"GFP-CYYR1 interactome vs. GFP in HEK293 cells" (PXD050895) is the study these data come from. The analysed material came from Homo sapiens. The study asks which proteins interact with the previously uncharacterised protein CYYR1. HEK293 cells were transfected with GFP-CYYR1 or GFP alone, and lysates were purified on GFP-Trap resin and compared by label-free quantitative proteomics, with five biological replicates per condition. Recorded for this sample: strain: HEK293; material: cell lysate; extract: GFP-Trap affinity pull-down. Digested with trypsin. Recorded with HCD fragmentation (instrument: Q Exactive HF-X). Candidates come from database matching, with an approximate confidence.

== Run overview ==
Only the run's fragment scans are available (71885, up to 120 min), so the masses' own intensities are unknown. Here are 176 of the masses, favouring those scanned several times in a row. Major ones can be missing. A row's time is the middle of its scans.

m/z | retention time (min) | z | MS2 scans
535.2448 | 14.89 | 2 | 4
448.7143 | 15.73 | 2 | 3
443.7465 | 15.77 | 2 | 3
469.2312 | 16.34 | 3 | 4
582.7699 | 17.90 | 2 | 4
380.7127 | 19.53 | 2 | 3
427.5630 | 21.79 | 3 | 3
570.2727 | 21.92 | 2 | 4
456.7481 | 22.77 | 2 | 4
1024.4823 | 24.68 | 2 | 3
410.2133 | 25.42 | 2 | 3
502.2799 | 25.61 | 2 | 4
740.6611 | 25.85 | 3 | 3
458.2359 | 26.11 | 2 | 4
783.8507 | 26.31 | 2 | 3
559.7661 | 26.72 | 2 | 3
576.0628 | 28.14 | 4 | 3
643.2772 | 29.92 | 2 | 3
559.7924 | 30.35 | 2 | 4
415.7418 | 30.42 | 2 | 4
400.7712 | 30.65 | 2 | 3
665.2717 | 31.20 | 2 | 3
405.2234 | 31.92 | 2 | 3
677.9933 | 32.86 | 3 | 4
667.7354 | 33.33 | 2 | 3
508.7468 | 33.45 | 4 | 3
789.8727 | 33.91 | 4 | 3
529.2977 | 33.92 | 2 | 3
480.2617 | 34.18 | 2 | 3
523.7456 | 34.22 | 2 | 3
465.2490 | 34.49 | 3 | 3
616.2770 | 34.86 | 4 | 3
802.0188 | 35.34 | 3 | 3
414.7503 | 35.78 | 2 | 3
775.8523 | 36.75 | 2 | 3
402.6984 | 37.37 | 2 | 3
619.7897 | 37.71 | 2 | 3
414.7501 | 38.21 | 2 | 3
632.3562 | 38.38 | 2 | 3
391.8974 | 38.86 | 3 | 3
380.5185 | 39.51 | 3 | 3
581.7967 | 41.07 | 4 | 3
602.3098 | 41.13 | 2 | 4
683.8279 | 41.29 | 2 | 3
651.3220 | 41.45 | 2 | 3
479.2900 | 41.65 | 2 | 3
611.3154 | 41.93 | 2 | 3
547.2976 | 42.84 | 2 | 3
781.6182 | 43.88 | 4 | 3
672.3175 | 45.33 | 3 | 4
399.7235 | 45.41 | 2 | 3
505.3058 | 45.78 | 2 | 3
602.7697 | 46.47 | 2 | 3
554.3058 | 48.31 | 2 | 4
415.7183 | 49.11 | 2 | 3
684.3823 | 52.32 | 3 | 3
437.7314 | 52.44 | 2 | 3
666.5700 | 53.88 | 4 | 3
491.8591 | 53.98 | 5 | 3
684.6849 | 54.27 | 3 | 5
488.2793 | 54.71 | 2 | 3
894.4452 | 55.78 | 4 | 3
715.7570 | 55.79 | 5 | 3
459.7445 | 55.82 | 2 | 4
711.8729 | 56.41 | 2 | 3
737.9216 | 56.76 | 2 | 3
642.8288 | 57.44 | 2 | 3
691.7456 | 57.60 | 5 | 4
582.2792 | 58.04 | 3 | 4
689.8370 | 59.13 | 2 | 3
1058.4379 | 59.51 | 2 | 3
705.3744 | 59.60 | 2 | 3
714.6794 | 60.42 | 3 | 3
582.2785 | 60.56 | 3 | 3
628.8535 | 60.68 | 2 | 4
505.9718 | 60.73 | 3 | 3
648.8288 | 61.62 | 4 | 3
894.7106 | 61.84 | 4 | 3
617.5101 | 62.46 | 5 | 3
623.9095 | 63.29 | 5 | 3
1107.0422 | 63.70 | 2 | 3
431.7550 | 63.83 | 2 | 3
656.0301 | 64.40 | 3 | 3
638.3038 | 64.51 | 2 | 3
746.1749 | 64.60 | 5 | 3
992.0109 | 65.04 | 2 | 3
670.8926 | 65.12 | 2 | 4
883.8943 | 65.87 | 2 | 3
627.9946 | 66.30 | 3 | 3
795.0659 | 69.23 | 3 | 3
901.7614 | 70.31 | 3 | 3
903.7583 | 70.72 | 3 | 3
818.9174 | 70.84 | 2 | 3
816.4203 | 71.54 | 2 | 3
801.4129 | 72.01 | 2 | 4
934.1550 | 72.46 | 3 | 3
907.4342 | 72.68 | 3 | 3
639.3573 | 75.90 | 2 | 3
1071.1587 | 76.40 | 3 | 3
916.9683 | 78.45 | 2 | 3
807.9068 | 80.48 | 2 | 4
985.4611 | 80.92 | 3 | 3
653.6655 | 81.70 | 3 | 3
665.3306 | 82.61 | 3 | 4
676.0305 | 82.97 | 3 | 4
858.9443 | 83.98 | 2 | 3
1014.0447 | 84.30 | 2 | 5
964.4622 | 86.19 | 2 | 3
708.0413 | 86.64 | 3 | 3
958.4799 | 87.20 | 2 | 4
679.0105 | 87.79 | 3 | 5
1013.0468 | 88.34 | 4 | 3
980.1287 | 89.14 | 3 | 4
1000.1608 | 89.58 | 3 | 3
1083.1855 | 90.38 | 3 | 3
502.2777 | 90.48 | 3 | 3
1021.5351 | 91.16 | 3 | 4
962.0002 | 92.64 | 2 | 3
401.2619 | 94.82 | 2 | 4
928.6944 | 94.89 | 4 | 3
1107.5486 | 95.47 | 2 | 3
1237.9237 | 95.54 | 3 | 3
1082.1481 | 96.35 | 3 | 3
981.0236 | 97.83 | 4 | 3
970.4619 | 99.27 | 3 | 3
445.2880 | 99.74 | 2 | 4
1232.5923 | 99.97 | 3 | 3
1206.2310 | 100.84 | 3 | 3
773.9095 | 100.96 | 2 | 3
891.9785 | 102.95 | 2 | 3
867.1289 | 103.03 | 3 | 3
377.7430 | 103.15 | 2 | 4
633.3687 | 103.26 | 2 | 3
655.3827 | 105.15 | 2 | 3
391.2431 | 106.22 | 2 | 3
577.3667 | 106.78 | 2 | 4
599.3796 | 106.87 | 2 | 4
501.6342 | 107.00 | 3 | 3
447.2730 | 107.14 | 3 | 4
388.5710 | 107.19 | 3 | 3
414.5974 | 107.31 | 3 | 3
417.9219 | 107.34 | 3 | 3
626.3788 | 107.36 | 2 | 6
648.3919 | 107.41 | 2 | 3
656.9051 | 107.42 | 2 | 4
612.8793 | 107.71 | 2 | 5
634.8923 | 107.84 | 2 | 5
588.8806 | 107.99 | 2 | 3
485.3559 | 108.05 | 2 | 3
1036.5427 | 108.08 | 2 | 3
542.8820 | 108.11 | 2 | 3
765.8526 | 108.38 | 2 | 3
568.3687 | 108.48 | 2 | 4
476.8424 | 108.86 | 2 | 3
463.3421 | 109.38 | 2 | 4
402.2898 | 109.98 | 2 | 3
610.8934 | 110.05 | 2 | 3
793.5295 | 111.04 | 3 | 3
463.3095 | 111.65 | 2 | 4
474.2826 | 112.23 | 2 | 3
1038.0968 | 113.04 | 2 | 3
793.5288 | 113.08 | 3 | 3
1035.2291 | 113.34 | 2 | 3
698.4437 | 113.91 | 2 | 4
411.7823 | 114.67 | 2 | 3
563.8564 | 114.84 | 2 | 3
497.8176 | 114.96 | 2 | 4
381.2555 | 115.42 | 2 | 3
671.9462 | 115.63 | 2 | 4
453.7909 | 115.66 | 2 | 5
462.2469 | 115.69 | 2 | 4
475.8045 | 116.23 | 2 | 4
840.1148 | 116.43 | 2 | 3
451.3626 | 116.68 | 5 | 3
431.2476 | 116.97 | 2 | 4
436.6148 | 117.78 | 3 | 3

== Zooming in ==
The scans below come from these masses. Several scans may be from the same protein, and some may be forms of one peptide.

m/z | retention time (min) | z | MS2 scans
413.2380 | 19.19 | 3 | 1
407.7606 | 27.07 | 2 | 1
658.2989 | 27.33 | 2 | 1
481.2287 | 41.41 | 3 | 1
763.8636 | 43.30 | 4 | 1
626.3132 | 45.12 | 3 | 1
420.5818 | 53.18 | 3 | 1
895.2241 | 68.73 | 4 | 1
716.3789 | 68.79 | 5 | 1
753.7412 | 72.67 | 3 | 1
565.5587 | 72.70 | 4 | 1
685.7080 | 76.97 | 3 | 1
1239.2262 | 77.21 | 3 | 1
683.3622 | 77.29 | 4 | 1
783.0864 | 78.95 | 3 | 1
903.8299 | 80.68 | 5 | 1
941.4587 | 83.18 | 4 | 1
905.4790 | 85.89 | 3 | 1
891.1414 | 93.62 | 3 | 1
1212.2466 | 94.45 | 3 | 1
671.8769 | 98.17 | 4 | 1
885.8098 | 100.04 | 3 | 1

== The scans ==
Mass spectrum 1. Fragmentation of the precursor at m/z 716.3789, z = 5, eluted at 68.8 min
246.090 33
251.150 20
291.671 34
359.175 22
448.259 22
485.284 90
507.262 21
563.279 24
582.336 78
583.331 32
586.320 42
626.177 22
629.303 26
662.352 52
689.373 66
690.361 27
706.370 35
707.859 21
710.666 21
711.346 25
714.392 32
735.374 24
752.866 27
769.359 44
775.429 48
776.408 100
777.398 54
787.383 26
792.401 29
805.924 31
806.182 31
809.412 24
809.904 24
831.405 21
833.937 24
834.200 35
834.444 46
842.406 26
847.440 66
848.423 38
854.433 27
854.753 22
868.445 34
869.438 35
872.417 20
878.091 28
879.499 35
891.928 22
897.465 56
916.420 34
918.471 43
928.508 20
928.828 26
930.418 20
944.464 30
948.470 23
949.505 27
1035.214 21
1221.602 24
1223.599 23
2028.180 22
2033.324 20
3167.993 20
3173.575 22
Ions assigned: y4 at 448.259, y5 at 563.279, y6 at 662.352, y7 at 775.429, y17++ at 949.505, y25+++ at 928.508, b2 at 246.090, b3 at 359.175, b23+++ at 848.423, b24+++ at 897.465, b11-NH3++ at 629.303, b17-NH3++ at 944.464
Rank 1: NMLEAVHTIHQHGIVHSDLKPANFLIVDGMLK (confidence 90%)
Source protein: Dual specificity protein kinase TTK (TTK, P33981)

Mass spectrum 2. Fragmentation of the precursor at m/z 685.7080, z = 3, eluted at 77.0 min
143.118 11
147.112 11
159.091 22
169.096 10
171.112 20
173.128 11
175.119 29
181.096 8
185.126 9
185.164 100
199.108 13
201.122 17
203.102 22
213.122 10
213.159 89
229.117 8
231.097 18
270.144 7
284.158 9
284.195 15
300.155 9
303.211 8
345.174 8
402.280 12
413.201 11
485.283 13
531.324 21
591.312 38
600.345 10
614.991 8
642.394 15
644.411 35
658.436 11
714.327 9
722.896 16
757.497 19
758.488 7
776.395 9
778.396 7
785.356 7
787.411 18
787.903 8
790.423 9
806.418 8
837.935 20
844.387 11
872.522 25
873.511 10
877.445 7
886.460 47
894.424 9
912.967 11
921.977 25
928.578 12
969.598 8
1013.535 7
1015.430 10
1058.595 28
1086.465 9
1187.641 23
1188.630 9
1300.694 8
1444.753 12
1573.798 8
Ions assigned: y1 at 175.119, y2 at 303.211, y3 at 402.280, y4 at 531.324, y5 at 644.411, y6 at 757.497, y7 at 872.522, y8 at 1058.595, y9 at 1187.641, y12 at 1444.753, y12++ at 722.896, y13 at 1573.798, y13++ at 787.411, y14++ at 837.935, y15++ at 886.460, y15+++ at 591.312, y16++ at 921.977, y16+++ at 614.991, b2 at 213.159, b3 at 284.195, y13-H2O++ at 778.396, y15-H2O++ at 877.445, y16-H2O++ at 912.967, a2 at 185.164, internal VA-CO at 143.118, internal AP at 169.096, internal VA at 171.112, internal SL-CO at 173.128, internal PT-H2O at 181.096, internal PT at 199.108, internal SL at 201.122, internal TE-CO at 203.102, internal DI at 229.117, internal TE at 231.097, internal APT at 270.144, Imm-W at 159.091
Rank 1: LVAPTEGSLEWDILEVKR (confidence 99%)
Source protein: WD repeat-containing protein 41 (WDR41, Q9HAD4)

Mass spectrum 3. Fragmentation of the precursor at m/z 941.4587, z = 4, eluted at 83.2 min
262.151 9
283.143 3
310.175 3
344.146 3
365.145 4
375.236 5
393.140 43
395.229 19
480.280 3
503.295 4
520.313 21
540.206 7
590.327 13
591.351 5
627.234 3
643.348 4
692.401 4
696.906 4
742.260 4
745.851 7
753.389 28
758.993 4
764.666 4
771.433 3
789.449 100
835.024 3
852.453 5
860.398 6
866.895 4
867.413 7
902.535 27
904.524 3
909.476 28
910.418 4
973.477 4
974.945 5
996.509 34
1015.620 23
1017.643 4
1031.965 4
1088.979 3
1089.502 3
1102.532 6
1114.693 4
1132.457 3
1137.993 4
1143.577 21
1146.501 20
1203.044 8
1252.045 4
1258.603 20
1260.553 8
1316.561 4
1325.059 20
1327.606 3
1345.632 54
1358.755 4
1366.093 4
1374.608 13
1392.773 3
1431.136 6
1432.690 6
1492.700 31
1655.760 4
Ions assigned: y2 at 310.175, y4 at 520.313, y5 at 591.351, y6 at 692.401, y7 at 789.449, y7++ at 395.229, y8 at 902.535, y9 at 1015.620, y10 at 1114.693, y12 at 1358.755, b8 at 860.398, b9 at 973.477, b10 at 1102.532, b13++ at 745.851, b15++ at 866.895, b16++ at 910.418, b17++ at 974.945, b18++ at 1031.965, b19++ at 1088.979, b20++ at 1146.501, b20+++ at 764.666, b21++ at 1203.044, b22++ at 1260.553, b23++ at 1325.059, b24++ at 1374.608, b25++ at 1431.136, y4-NH3 at 503.295, y7-H2O at 771.433, y22-NH3++ at 1258.603, b20-NH3++ at 1137.993, b22-NH3++ at 1252.045, b23-NH3++ at 1316.561, b24-NH3++ at 1366.093, internal DID at 344.146, internal PTAPL at 480.280, internal PTAPLY at 643.348
Rank 1: KDEELSSALEKMENQSENNDIDEVIIPTAPLYK (confidence 99%)
Source protein: Tumor susceptibility gene 101 protein (TSG101, Q99816)

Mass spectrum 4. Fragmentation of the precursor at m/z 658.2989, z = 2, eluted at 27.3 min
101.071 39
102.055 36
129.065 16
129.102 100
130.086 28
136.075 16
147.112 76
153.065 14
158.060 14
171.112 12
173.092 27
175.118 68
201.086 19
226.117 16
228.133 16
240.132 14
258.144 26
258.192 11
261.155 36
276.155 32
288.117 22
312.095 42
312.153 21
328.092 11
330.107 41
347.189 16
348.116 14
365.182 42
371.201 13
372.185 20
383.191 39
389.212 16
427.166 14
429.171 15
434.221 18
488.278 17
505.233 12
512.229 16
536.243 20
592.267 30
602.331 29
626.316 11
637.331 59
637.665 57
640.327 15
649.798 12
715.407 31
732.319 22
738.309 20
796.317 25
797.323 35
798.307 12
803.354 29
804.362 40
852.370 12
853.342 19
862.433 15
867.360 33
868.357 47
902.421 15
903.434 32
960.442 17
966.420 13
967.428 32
Ions assigned: no ion series assigned
Rank 1: none found

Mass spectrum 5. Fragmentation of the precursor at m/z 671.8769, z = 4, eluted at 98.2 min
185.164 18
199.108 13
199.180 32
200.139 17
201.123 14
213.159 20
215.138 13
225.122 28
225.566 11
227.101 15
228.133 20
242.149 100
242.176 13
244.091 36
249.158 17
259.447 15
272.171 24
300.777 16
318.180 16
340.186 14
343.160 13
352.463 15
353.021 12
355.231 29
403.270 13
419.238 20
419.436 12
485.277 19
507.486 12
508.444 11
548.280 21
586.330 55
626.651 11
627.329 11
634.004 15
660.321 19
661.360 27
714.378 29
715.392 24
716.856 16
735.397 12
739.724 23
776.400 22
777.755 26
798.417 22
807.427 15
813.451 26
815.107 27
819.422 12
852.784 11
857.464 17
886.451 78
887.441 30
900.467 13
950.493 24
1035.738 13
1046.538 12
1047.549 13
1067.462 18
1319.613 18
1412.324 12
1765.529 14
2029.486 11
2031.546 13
Ions assigned: y2 at 272.171, y3 at 419.238, y4 at 548.280, y5 at 661.360, y6 at 798.417, y8 at 1046.538, y11 at 1319.613, y11++ at 660.321, y12++ at 716.856, y15++ at 886.451, y16++ at 950.493, y16+++ at 634.004, y19+++ at 739.724, y21+++ at 815.107, b2 at 242.149, b3 at 355.231, b2-NH3 at 225.122, internal LGF at 318.180, internal PEL at 340.186, y8 iso1 at 1047.549
Rank 1: LQLLGFLKPELLGSEFTHLEFPR (confidence 99%)
Source protein: Protein phosphatase 1J (PPM1J, Q5JR12)

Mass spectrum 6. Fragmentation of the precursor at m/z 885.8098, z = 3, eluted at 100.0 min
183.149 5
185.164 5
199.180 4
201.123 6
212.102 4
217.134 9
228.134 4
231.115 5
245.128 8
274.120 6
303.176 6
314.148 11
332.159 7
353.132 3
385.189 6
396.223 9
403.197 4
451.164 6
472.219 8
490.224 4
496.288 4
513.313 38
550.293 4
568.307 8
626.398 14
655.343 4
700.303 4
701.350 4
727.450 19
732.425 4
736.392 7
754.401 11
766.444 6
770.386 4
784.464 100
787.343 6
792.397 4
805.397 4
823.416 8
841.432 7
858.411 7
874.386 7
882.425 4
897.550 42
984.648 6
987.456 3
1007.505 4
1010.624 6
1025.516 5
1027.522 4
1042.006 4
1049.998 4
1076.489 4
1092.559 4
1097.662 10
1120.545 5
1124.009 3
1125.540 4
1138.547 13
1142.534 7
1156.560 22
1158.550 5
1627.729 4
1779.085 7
Ions assigned: y3 at 303.176, y5 at 513.313, y6 at 626.398, y7 at 727.450, y8 at 784.464, y9 at 897.550, y10 at 1010.624, y11 at 1097.662, b4 at 396.223, b6 at 568.307, b7 at 655.343, b8 at 754.401, b9 at 841.432, b11 at 1025.516, b12 at 1156.560, y5-NH3 at 496.288, y8-H2O at 766.444, b6-H2O at 550.293, b8-H2O at 736.392, b9-H2O at 823.416, b11-H2O at 1007.505, b12-H2O at 1138.547, internal SL at 201.123, internal PF-CO at 217.134, internal PF at 245.128, internal PFS-H2O at 314.148, internal PFS at 332.159, internal PFSA at 403.197, internal PFSAS at 490.224
Rank 1: GPLQTASVSPSMPFSASLLGTLPIGAR (confidence 99%)
Source protein: Zinc finger CCCH domain-containing protein 7A (ZC3H7A, Q8IWR0)

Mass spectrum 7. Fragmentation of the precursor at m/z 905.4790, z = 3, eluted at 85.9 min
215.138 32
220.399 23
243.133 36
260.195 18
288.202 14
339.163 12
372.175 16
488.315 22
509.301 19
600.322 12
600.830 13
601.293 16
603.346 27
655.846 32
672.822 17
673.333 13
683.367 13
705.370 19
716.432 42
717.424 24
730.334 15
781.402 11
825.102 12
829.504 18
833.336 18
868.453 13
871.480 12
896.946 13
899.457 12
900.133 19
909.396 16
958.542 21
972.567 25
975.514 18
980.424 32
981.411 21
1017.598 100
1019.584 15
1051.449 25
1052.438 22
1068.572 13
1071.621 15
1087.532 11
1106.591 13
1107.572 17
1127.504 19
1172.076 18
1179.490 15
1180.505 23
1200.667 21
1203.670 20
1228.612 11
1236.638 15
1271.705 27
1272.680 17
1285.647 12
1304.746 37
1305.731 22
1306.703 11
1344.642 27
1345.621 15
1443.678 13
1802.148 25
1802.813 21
Ions assigned: y2 at 260.195, y8 at 972.567, y9 at 1071.621, y10 at 1200.667, y10++ at 600.830, y11 at 1271.705, y19++ at 1106.591, y21++ at 1236.638, b2 at 243.133, b3 at 372.175, b9 at 1087.532, b11 at 1344.642, b11++ at 672.822, b12 at 1443.678, a2 at 215.138, precursor-H2O+++ at 899.457
Rank 1: LEEMVTRLDQEVAEVDKNIELLK (confidence 90%)
Source protein: Tumor susceptibility gene 101 protein (TSG101, Q99816)

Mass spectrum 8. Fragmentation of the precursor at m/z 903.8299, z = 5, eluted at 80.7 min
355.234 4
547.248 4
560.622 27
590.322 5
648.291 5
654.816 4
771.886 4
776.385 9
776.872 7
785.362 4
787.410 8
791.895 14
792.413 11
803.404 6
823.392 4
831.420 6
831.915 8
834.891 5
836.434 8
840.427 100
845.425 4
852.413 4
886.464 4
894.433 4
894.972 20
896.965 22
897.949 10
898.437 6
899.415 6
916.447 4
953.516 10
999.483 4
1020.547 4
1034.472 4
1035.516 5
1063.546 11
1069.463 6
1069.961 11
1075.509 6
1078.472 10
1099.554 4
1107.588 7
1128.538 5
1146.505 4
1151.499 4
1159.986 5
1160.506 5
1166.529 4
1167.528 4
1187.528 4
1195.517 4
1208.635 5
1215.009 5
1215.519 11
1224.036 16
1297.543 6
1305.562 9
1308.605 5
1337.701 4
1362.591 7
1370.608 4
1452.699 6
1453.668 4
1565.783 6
Ions assigned: y5 at 590.322, y7 at 852.413, y14++ at 791.895, y15++ at 840.427, y15+++ at 560.622, y16++ at 896.965, y17++ at 953.516, y19++ at 1063.546, y21+++ at 787.410, b12++ at 785.362, b13++ at 834.891, b14++ at 899.415, b17++ at 1078.472, b18++ at 1159.986, b19++ at 1195.517, b20++ at 1224.036, b21++ at 1305.562, b26+++ at 1034.472, y14-NH3 at 1565.783, y15-H2O++ at 831.420, y15-NH3++ at 831.915, b17-H2O++ at 1069.463, b17-NH3++ at 1069.961, b18-NH3++ at 1151.499, b20-H2O++ at 1215.009, b20-NH3++ at 1215.519
Rank 1: QHEEFIWLHDSFVENEDYAGYIIPPAPPRPDFDASREK (confidence 90%)
Source protein: Sorting nexin-6 (SNX6, Q9UNH7)

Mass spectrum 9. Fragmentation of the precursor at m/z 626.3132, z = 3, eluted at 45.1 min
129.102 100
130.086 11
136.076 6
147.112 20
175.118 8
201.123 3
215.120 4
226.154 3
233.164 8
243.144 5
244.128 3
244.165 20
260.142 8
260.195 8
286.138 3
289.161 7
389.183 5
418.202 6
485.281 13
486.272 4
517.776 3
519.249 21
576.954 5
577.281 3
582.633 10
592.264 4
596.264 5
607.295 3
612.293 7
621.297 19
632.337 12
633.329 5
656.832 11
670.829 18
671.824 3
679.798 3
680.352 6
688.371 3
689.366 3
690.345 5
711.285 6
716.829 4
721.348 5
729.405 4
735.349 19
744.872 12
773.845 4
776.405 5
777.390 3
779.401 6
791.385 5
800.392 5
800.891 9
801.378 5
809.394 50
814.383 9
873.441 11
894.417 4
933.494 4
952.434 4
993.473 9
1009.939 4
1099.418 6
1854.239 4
Ions assigned: y1 at 147.112, y2 at 260.195, y12++ at 680.352, y13++ at 744.872, y14++ at 809.394, y15++ at 873.441, y15+++ at 582.633, b2 at 260.142, b3 at 389.183, b12++ at 716.829, b13++ at 773.845, y1-H2O at 129.102, y1-NH3 at 130.086, y14-H2O++ at 800.392, y14-H2O++ iso1 at 800.891
Rank 1: MKEEMDRAQAELNALK (confidence 99%)
Source protein: Tumor susceptibility gene 101 protein (TSG101, Q99816)
Likely also present: HSLEEDEGSDFITENR (3+), giving y1 at 175.118, y2 at 289.161, y3 at 418.202, y4 at 519.249, b5 at 596.264, y5 at 632.337, y6 at 779.401, b10 at 1099.418

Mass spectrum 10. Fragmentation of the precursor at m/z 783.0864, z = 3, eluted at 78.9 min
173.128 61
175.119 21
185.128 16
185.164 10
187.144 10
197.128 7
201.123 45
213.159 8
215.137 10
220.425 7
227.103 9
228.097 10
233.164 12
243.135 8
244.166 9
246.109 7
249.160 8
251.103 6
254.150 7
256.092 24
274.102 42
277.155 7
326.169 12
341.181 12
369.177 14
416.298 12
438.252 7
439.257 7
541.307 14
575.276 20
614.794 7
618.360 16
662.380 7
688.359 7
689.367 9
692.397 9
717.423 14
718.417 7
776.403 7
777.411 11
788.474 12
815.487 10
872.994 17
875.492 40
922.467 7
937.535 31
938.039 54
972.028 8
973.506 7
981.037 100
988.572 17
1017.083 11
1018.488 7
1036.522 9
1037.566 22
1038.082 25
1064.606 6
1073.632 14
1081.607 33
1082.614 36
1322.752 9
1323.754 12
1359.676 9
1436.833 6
Ions assigned: y1 at 175.119, y3 at 416.298, y5 at 618.360, y6 at 717.423, y7 at 788.474, y8 at 875.492, y8++ at 438.252, y9 at 988.572, y15++ at 815.487, y16++ at 872.994, y17++ at 937.535, y18++ at 981.037, y19++ at 1037.566, b3 at 274.102, b13 at 1359.676, y18-H2O++ at 972.028, b3-H2O at 256.092, b4-H2O at 369.177, b12-H2O++ at 614.794, a3 at 246.109, precursor-NH3+++ at 777.411, internal IS-CO at 173.128, internal TI-CO at 187.144, internal TI-H2O at 197.128, internal IS at 201.123, internal TI at 215.137, y17++ iso1 at 938.039
Rank 1: DGTISEDTIRASLISAVSDKLR (confidence 99%)
Source protein: Tumor susceptibility gene 101 protein (TSG101, Q99816)

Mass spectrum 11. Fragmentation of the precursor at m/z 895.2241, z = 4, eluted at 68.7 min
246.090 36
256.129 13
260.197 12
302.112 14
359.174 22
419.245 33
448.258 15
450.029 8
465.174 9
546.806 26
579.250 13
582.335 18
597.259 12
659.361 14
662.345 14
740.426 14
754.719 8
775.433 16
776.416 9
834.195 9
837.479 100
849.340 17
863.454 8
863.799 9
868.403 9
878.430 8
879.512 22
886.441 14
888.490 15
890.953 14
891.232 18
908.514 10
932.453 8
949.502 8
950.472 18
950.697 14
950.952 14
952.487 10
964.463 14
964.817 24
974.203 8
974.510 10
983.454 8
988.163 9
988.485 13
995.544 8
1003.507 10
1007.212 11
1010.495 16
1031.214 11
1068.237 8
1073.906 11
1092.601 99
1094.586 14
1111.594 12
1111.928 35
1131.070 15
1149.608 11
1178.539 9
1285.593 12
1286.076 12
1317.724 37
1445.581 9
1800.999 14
The same neutral mass as scan 1, in a different charge state and at about the same time. Shared peaks include that scan's b2, b3, y4, y6, y7 and y17++.
Ions assigned: y2 at 260.197, y4 at 448.258, y6 at 662.345, y7 at 775.433, y12 at 1317.724, y12++ at 659.361, y15++ at 837.479, y17++ at 949.502, y26+++ at 974.203, y27+++ at 1007.212, y29+++ at 1073.906, y30+++ at 1111.594, b2 at 246.090, b3 at 359.174, b18++ at 1010.495, b20++ at 1131.070, b8-H2O at 878.430, precursor-NH3++++ at 890.953, y30+++ iso1 at 1111.928
Rank 1: NMLEAVHTIHQHGIVHSDLKPANFLIVDGMLK (confidence 90%)
Source protein: Dual specificity protein kinase TTK (TTK, P33981)

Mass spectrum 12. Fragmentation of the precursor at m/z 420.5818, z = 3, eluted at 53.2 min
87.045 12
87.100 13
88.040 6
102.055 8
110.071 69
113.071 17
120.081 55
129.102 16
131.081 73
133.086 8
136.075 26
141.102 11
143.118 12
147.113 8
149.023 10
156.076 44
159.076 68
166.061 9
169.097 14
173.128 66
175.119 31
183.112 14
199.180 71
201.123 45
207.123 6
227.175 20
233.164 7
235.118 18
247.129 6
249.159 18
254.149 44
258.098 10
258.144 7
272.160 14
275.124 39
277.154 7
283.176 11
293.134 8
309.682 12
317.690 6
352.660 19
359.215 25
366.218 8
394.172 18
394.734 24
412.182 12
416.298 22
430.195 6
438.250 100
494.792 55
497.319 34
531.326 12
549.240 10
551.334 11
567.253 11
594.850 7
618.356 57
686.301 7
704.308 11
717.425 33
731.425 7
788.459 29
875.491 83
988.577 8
Compared with scan 10, the neutral mass is about 1087.51 Da lighter. Recurring here: that scan's y1, y3, y5, y6, y7, y8, y8++ and y9. Shifted by that mass: scan 10's b13 to 272.160 (b3 here).
Ions assigned: y1 at 175.119, y3 at 416.298, y4 at 531.326, y5 at 618.356, y5++ at 309.682, y6 at 717.425, y6++ at 359.215, y7 at 788.459, y7++ at 394.734, y8 at 875.491, y8++ at 438.250, y9 at 988.577, y9++ at 494.792, y10++ at 551.334, y11++ at 594.850, b2 at 159.076, b3 at 272.160, b3-H2O at 254.149, a2 at 131.081, internal SL-CO at 173.128, internal SL-H2O at 183.112, internal LI-CO at 199.180, internal SL at 201.123, internal LI at 227.175, internal SAV at 258.144, Imm-D at 88.040
Rank 1: ASLISAVSDKLR (confidence 99%)
Source protein: Tumor susceptibility gene 101 protein (TSG101, Q99816)

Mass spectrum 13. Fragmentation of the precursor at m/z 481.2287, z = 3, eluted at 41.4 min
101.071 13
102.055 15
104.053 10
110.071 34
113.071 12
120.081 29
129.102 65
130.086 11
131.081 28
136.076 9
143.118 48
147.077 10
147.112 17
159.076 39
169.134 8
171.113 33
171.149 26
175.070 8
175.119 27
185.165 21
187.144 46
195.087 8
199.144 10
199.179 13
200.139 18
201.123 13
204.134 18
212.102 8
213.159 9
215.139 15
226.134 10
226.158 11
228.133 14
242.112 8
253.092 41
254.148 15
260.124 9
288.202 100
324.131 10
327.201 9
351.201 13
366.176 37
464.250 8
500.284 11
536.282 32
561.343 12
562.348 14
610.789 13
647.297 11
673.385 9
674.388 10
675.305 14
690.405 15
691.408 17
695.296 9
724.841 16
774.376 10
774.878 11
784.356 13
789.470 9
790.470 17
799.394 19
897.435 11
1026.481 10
Ions assigned: y1 at 147.112, y2 at 204.134, y3 at 351.201, y6 at 695.296, b2 at 253.092, b3 at 366.176, b5 at 536.282, y1-H2O at 129.102, y1-NH3 at 130.086, Imm-H at 110.071, Imm-F at 120.081
Rank 1: DHLIGPNDNDFGK (confidence 99%)
Source protein: Zinc finger CCCH domain-containing protein 7A (ZC3H7A, Q8IWR0)
Likely also present: TGTIVVEGHELHDEDIR (4+), giving b2 at 159.076, y1 at 175.119, b3 at 260.124, y2 at 288.202, y5 at 647.297, y6 at 784.356, y7 at 897.435, y8 at 1026.481

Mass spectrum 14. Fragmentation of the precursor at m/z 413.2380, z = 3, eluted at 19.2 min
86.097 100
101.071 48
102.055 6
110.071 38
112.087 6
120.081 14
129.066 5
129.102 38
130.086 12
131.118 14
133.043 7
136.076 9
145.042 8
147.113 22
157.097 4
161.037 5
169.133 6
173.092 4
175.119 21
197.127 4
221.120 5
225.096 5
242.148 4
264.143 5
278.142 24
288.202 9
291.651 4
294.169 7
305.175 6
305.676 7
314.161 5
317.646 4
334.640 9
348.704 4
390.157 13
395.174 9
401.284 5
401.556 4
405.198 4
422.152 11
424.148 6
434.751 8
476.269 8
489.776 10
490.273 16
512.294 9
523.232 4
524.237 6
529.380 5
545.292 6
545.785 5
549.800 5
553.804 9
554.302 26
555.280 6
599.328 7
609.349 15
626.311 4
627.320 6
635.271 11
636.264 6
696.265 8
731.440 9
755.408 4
Ions assigned: y1 at 175.119, y2 at 288.202, y3 at 401.284, y4 at 529.380, y6 at 731.440, y7++ at 434.751, b2 at 242.148, y8-H2O++ at 489.776, y8-NH3++ at 490.273, y9-H2O++ at 553.804, y9-NH3++ at 554.302, Imm-L/I at 86.097, Imm-Q at 101.071, Imm-H at 110.071, Imm-R-NH3 at 112.087
Rank 1: LQQHSDKIIR (confidence 99%)
Source protein: Dual specificity protein kinase TTK (TTK, P33981)

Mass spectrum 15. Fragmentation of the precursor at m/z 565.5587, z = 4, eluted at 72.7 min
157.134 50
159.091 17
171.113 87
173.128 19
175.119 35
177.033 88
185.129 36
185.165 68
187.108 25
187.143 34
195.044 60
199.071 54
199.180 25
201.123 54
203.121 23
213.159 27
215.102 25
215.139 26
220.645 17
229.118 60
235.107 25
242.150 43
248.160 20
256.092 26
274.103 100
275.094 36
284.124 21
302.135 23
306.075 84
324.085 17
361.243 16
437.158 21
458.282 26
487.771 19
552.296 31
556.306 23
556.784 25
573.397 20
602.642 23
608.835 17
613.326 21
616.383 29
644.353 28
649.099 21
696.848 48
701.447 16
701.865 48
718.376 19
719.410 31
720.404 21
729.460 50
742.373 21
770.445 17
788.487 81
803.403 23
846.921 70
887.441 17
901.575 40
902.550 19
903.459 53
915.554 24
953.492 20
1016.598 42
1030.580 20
Ions assigned: y1 at 175.119, y11++ at 696.848, y13++ at 803.403, y14++ at 846.921, y15++ at 903.459, y15+++ at 602.642, b2 at 171.113, b3 at 242.150
Rank 1: GLALVLSNVHFTGEKELEFR (confidence 90%)
Source protein: Caspase-2 (CASP2, P42575)

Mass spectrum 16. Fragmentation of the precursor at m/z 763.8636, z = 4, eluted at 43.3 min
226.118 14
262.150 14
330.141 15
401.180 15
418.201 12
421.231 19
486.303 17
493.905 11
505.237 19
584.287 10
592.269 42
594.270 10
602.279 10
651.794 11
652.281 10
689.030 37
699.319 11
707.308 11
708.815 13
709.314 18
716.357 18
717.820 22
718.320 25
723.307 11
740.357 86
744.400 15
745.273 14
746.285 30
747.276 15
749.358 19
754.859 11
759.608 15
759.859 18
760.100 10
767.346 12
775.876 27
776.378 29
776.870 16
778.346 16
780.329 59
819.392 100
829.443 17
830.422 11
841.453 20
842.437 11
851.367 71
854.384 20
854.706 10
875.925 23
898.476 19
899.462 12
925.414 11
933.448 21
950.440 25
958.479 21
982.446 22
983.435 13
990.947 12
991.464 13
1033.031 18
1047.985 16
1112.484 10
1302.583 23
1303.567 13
Ions assigned: y2 at 262.150, y5 at 602.279, y6 at 749.358, y13++ at 740.357, y13+++ at 493.905, y14++ at 775.876, y15++ at 819.392, y16++ at 875.925, y16+++ at 584.287, y17++ at 933.448, y18++ at 990.947, y19++ at 1047.985, y20++ at 1112.484, b7 at 716.357, b8 at 829.443, b9 at 958.479, b11++ at 594.270, b12 at 1302.583, b12++ at 651.794, y8-H2O at 925.414, y18-NH3++ at 982.446, b7-NH3 at 699.319, precursor-NH3++++ at 759.608, internal APG at 226.118, precursor-NH3++++ iso1 at 759.859, y14++ iso1 at 776.378
Rank 1: KALDSNSLENDDLSAPGREPGHFNPESR (confidence 90%)
Source protein: Leucine-rich repeat flightless-interacting protein 1 (LRRFIP1, Q32MZ4)

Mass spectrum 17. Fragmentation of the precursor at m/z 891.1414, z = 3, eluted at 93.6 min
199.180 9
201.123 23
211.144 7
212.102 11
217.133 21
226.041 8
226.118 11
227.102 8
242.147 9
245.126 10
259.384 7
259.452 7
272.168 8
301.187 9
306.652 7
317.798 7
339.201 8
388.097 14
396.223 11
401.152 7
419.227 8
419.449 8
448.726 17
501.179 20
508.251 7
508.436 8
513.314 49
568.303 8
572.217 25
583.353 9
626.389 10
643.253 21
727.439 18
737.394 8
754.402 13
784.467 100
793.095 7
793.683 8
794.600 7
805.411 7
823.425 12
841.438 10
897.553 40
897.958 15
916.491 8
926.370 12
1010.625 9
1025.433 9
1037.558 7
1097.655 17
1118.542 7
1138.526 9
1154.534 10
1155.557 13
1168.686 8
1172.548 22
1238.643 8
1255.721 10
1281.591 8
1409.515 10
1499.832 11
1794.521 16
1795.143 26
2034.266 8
Compared with scan 6, the neutral mass is about 15.99 Da heavier. The peaks in common include that scan's b9, y5, y6, y7, y8, y9, y10 and y11. Shifted by that mass: scan 6's b12 to 1172.548.
Ions assigned: y5 at 513.314, y6 at 626.389, y7 at 727.439, y8 at 784.467, y9 at 897.553, y10 at 1010.625, y11 at 1097.655, y12 at 1168.686, y13 at 1255.721, y15 at 1499.832, b4 at 396.223, b6 at 568.303, b8 at 754.402, b9 at 841.438, b12 at 1172.548, b8-NH3 at 737.394, b9-H2O at 823.425, b12-H2O at 1154.534, b12-NH3 at 1155.557, internal SL at 201.123, internal PL at 211.144, internal PF-CO at 217.133, internal LQ at 242.147, internal PF at 245.126, internal PLQ at 339.201
Rank 1: GPLQTASVSPSM[+15.9949]PFSASLLGTLPIGAR (confidence 99%)
Source protein: Zinc finger CCCH domain-containing protein 7A (ZC3H7A, Q8IWR0)

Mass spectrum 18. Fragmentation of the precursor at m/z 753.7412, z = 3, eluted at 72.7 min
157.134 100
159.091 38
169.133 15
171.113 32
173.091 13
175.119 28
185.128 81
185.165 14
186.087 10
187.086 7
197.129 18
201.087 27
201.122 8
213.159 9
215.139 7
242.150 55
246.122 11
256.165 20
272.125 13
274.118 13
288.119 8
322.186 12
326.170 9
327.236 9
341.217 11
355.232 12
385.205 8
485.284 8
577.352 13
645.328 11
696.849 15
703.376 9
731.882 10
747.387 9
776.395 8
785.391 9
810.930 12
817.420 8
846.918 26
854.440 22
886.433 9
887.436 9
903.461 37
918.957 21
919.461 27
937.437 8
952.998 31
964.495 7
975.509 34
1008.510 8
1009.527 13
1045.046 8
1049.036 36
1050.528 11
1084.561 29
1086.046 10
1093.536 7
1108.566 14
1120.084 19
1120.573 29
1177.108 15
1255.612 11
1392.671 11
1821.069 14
Same neutral mass as scan 15, at another charge and at about the same time. The peaks in common include scan 15's b2, b3, y1, y11++, y14++ and y15++.
Ions assigned: y1 at 175.119, y2 at 322.186, y9 at 1108.566, y10 at 1255.612, y11 at 1392.671, y11++ at 696.849, y14++ at 846.918, y15++ at 903.461, y16++ at 952.998, y17++ at 1009.527, y18++ at 1045.046, b2 at 171.113, b3 at 242.150, b4 at 355.232, a4 at 327.236, internal TGE at 288.119
Rank 1: GLALVLSNVHFTGEKELEFR (confidence 99%)
Source protein: Caspase-2 (CASP2, P42575)

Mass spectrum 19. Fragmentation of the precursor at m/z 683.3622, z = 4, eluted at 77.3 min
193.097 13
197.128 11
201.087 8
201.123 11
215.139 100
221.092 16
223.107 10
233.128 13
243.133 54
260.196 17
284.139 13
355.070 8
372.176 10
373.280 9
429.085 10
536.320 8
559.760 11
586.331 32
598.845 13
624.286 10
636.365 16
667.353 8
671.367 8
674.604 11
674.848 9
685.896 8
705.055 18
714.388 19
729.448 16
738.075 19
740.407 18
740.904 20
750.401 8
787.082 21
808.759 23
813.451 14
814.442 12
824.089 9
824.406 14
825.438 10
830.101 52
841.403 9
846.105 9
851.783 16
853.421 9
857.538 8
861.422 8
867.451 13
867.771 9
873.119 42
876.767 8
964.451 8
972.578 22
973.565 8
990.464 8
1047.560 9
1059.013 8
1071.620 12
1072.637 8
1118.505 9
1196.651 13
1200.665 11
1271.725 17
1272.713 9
Relative to scan 7, this peptide measures about 16.00 Da heavier. Shared peaks include that scan's b2, b3, y2, y8, y9, y10 and y11.
Ions assigned: y2 at 260.196, y3 at 373.280, y6 at 729.448, y7 at 857.538, y8 at 972.578, y9 at 1071.620, y9++ at 536.320, y10 at 1200.665, y11 at 1271.725, y11++ at 636.365, y12++ at 685.896, y14++ at 814.442, y17+++ at 671.367, y18+++ at 705.055, y19+++ at 738.075, y20+++ at 787.082, y21+++ at 830.101, y22+++ at 873.119, b2 at 243.133, b3 at 372.176, b21+++ at 824.406, a2 at 215.139, internal AE at 201.087, internal VT at 201.123
Rank 1: LEEM[+15.9949]VTRLDQEVAEVDKNIELLK (confidence 99%)
Source protein: Tumor susceptibility gene 101 protein (TSG101, Q99816)

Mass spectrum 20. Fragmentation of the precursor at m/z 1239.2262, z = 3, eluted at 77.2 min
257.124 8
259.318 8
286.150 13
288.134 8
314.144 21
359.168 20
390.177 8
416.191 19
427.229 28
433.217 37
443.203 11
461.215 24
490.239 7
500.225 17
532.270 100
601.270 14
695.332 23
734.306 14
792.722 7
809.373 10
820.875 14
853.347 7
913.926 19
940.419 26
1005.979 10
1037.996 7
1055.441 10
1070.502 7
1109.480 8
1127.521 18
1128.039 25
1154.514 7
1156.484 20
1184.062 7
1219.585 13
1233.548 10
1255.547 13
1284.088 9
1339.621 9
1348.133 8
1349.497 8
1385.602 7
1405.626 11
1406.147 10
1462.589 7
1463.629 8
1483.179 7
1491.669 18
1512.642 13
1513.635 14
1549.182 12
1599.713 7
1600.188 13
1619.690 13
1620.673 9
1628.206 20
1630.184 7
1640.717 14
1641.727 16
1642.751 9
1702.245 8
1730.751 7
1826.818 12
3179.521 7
Ions assigned: y5 at 532.270, y6 at 695.332, y7 at 809.373, y8 at 940.419, y9 at 1055.441, y10 at 1156.484, y11 at 1255.547, y13 at 1512.642, y14 at 1640.717, y14++ at 820.875, y16 at 1826.818, y16++ at 913.926, y18++ at 1005.979, y19++ at 1070.502, y20++ at 1127.521, y21++ at 1184.062, y22++ at 1219.585, y23++ at 1284.088, y24++ at 1348.133, y25++ at 1405.626, y27++ at 1491.669, y28++ at 1549.182, y29++ at 1599.713, y30++ at 1628.206, b4 at 257.124, b5 at 314.144, b6 at 461.215, b9 at 734.306, b15 at 1349.497, b16 at 1462.589, y24-NH3++ at 1339.621, y27-NH3++ at 1483.179, y30-NH3++ at 1619.690, b6-H2O at 443.203, b7-H2O at 500.225, b8-H2O at 601.270, a5 at 286.150, a6 at 433.217, precursor-NH3+++ at 1233.548, internal PSNK at 427.229, y13 iso1 at 1513.635, y14 iso1 at 1641.727
Rank 1: AGGAGFGTDGDDQEAINEAISVKQEVTDMNYPSNKS (confidence 99%)
Source protein: NAD-dependent protein deacetylase sirtuin-1 (SIRT1, Q96EB6)

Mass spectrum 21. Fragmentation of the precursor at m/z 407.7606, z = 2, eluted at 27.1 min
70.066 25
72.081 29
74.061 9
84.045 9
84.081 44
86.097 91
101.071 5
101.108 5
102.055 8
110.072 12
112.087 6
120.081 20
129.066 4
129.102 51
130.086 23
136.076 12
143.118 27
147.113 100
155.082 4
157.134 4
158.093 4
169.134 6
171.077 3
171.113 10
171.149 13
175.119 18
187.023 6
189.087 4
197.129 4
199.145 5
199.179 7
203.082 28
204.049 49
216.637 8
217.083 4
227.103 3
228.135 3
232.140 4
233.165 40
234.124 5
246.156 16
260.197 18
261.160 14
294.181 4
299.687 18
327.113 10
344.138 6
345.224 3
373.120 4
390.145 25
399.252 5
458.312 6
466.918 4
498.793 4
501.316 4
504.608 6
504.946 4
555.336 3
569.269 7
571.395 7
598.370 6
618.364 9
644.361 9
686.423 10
Ions assigned: no ion series assigned
Rank 1: unidentified

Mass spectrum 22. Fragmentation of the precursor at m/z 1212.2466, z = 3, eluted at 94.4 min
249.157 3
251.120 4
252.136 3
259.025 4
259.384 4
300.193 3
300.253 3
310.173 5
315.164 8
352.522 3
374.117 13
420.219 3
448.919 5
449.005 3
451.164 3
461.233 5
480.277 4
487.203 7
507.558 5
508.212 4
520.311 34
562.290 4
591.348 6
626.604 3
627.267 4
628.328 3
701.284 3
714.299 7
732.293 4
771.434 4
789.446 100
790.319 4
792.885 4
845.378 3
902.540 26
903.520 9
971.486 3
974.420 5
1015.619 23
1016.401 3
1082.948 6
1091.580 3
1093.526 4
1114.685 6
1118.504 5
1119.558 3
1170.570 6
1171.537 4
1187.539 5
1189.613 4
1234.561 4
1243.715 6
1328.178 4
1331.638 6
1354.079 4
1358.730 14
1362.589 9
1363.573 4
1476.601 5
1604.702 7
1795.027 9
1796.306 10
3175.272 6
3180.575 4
Relative to scan 3, this peptide measures about 128.09 Da lighter. Recurring here: that scan's y2, y4, y5, y7, y8, y9, y10 and y12. Shifted by that mass: scan 3's b9 to 845.378 (b8 here).
Ions assigned: y2 at 310.173, y4 at 520.311, y5 at 591.348, y7 at 789.446, y8 at 902.540, y9 at 1015.619, y10 at 1114.685, y11 at 1243.715, y12 at 1358.730, b3 at 374.117, b4 at 487.203, b7 at 732.293, b8 at 845.378, b9 at 974.420, b12 at 1362.589, b14 at 1604.702, y7-H2O at 771.434, b7-H2O at 714.299, b18-NH3++ at 1016.401, internal PTAPL at 480.277
Rank 1: DEELSSALEKMENQSENNDIDEVIIPTAPLYK (confidence 99%)
Source protein: Tumor susceptibility gene 101 protein (TSG101, Q99816)

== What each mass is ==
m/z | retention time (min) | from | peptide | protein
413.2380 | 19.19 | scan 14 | LQQHSDKIIR | TTK
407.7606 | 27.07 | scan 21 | unlabelled | -
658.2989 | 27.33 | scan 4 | unlabelled | -
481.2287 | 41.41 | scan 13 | DHLIGPNDNDFGK | ZC3H7A
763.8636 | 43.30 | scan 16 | KALDSNSLENDDLSAPGREPGHFNPESR | LRRFIP1
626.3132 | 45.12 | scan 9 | MKEEMDRAQAELNALK | TSG101
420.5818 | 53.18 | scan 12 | ASLISAVSDKLR | TSG101
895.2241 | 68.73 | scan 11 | NMLEAVHTIHQHGIVHSDLKPANFLIVDGMLK | TTK
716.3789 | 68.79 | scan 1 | NMLEAVHTIHQHGIVHSDLKPANFLIVDGMLK | TTK
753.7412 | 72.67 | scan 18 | GLALVLSNVHFTGEKELEFR | CASP2
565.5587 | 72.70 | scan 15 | GLALVLSNVHFTGEKELEFR | CASP2
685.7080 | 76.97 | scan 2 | LVAPTEGSLEWDILEVKR | WDR41
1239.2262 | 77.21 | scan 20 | AGGAGFGTDGDDQEAINEAISVKQEVTDMNYPSNKS | SIRT1
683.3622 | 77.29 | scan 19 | LEEM[+15.9949]VTRLDQEVAEVDKNIELLK | TSG101
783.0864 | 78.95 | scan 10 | DGTISEDTIRASLISAVSDKLR | TSG101
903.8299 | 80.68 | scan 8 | QHEEFIWLHDSFVENEDYAGYIIPPAPPRPDFDASREK | SNX6
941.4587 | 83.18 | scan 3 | KDEELSSALEKMENQSENNDIDEVIIPTAPLYK | TSG101
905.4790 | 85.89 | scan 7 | LEEMVTRLDQEVAEVDKNIELLK | TSG101
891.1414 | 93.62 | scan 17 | GPLQTASVSPSM[+15.9949]PFSASLLGTLPIGAR | ZC3H7A
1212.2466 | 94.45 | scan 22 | DEELSSALEKMENQSENNDIDEVIIPTAPLYK | TSG101
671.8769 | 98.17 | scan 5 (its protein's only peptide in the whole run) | LQLLGFLKPELLGSEFTHLEFPR | PPM1J (rests on one peptide)
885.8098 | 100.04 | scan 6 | GPLQTASVSPSMPFSASLLGTLPIGAR | ZC3H7A

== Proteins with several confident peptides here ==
- Scans 1, 11 and 14: 2 peptides of Dual specificity protein kinase TTK (TTK, P33981). These scans cover residues 578-587 and 630-661 of its 857 residues.
- Scans 3, 7, 9, 10, 12, 19 and 22: 6 peptides of Tumor susceptibility gene 101 protein (TSG101, Q99816). These scans cover residues 218-239, 242-257, 270-292 and 294-326 of its 390 residues.
- Scans 6, 13 and 17: 2 peptides of Zinc finger CCCH domain-containing protein 7A (ZC3H7A, Q8IWR0). These scans cover residues 308-334 and 950-962 of its 971 residues.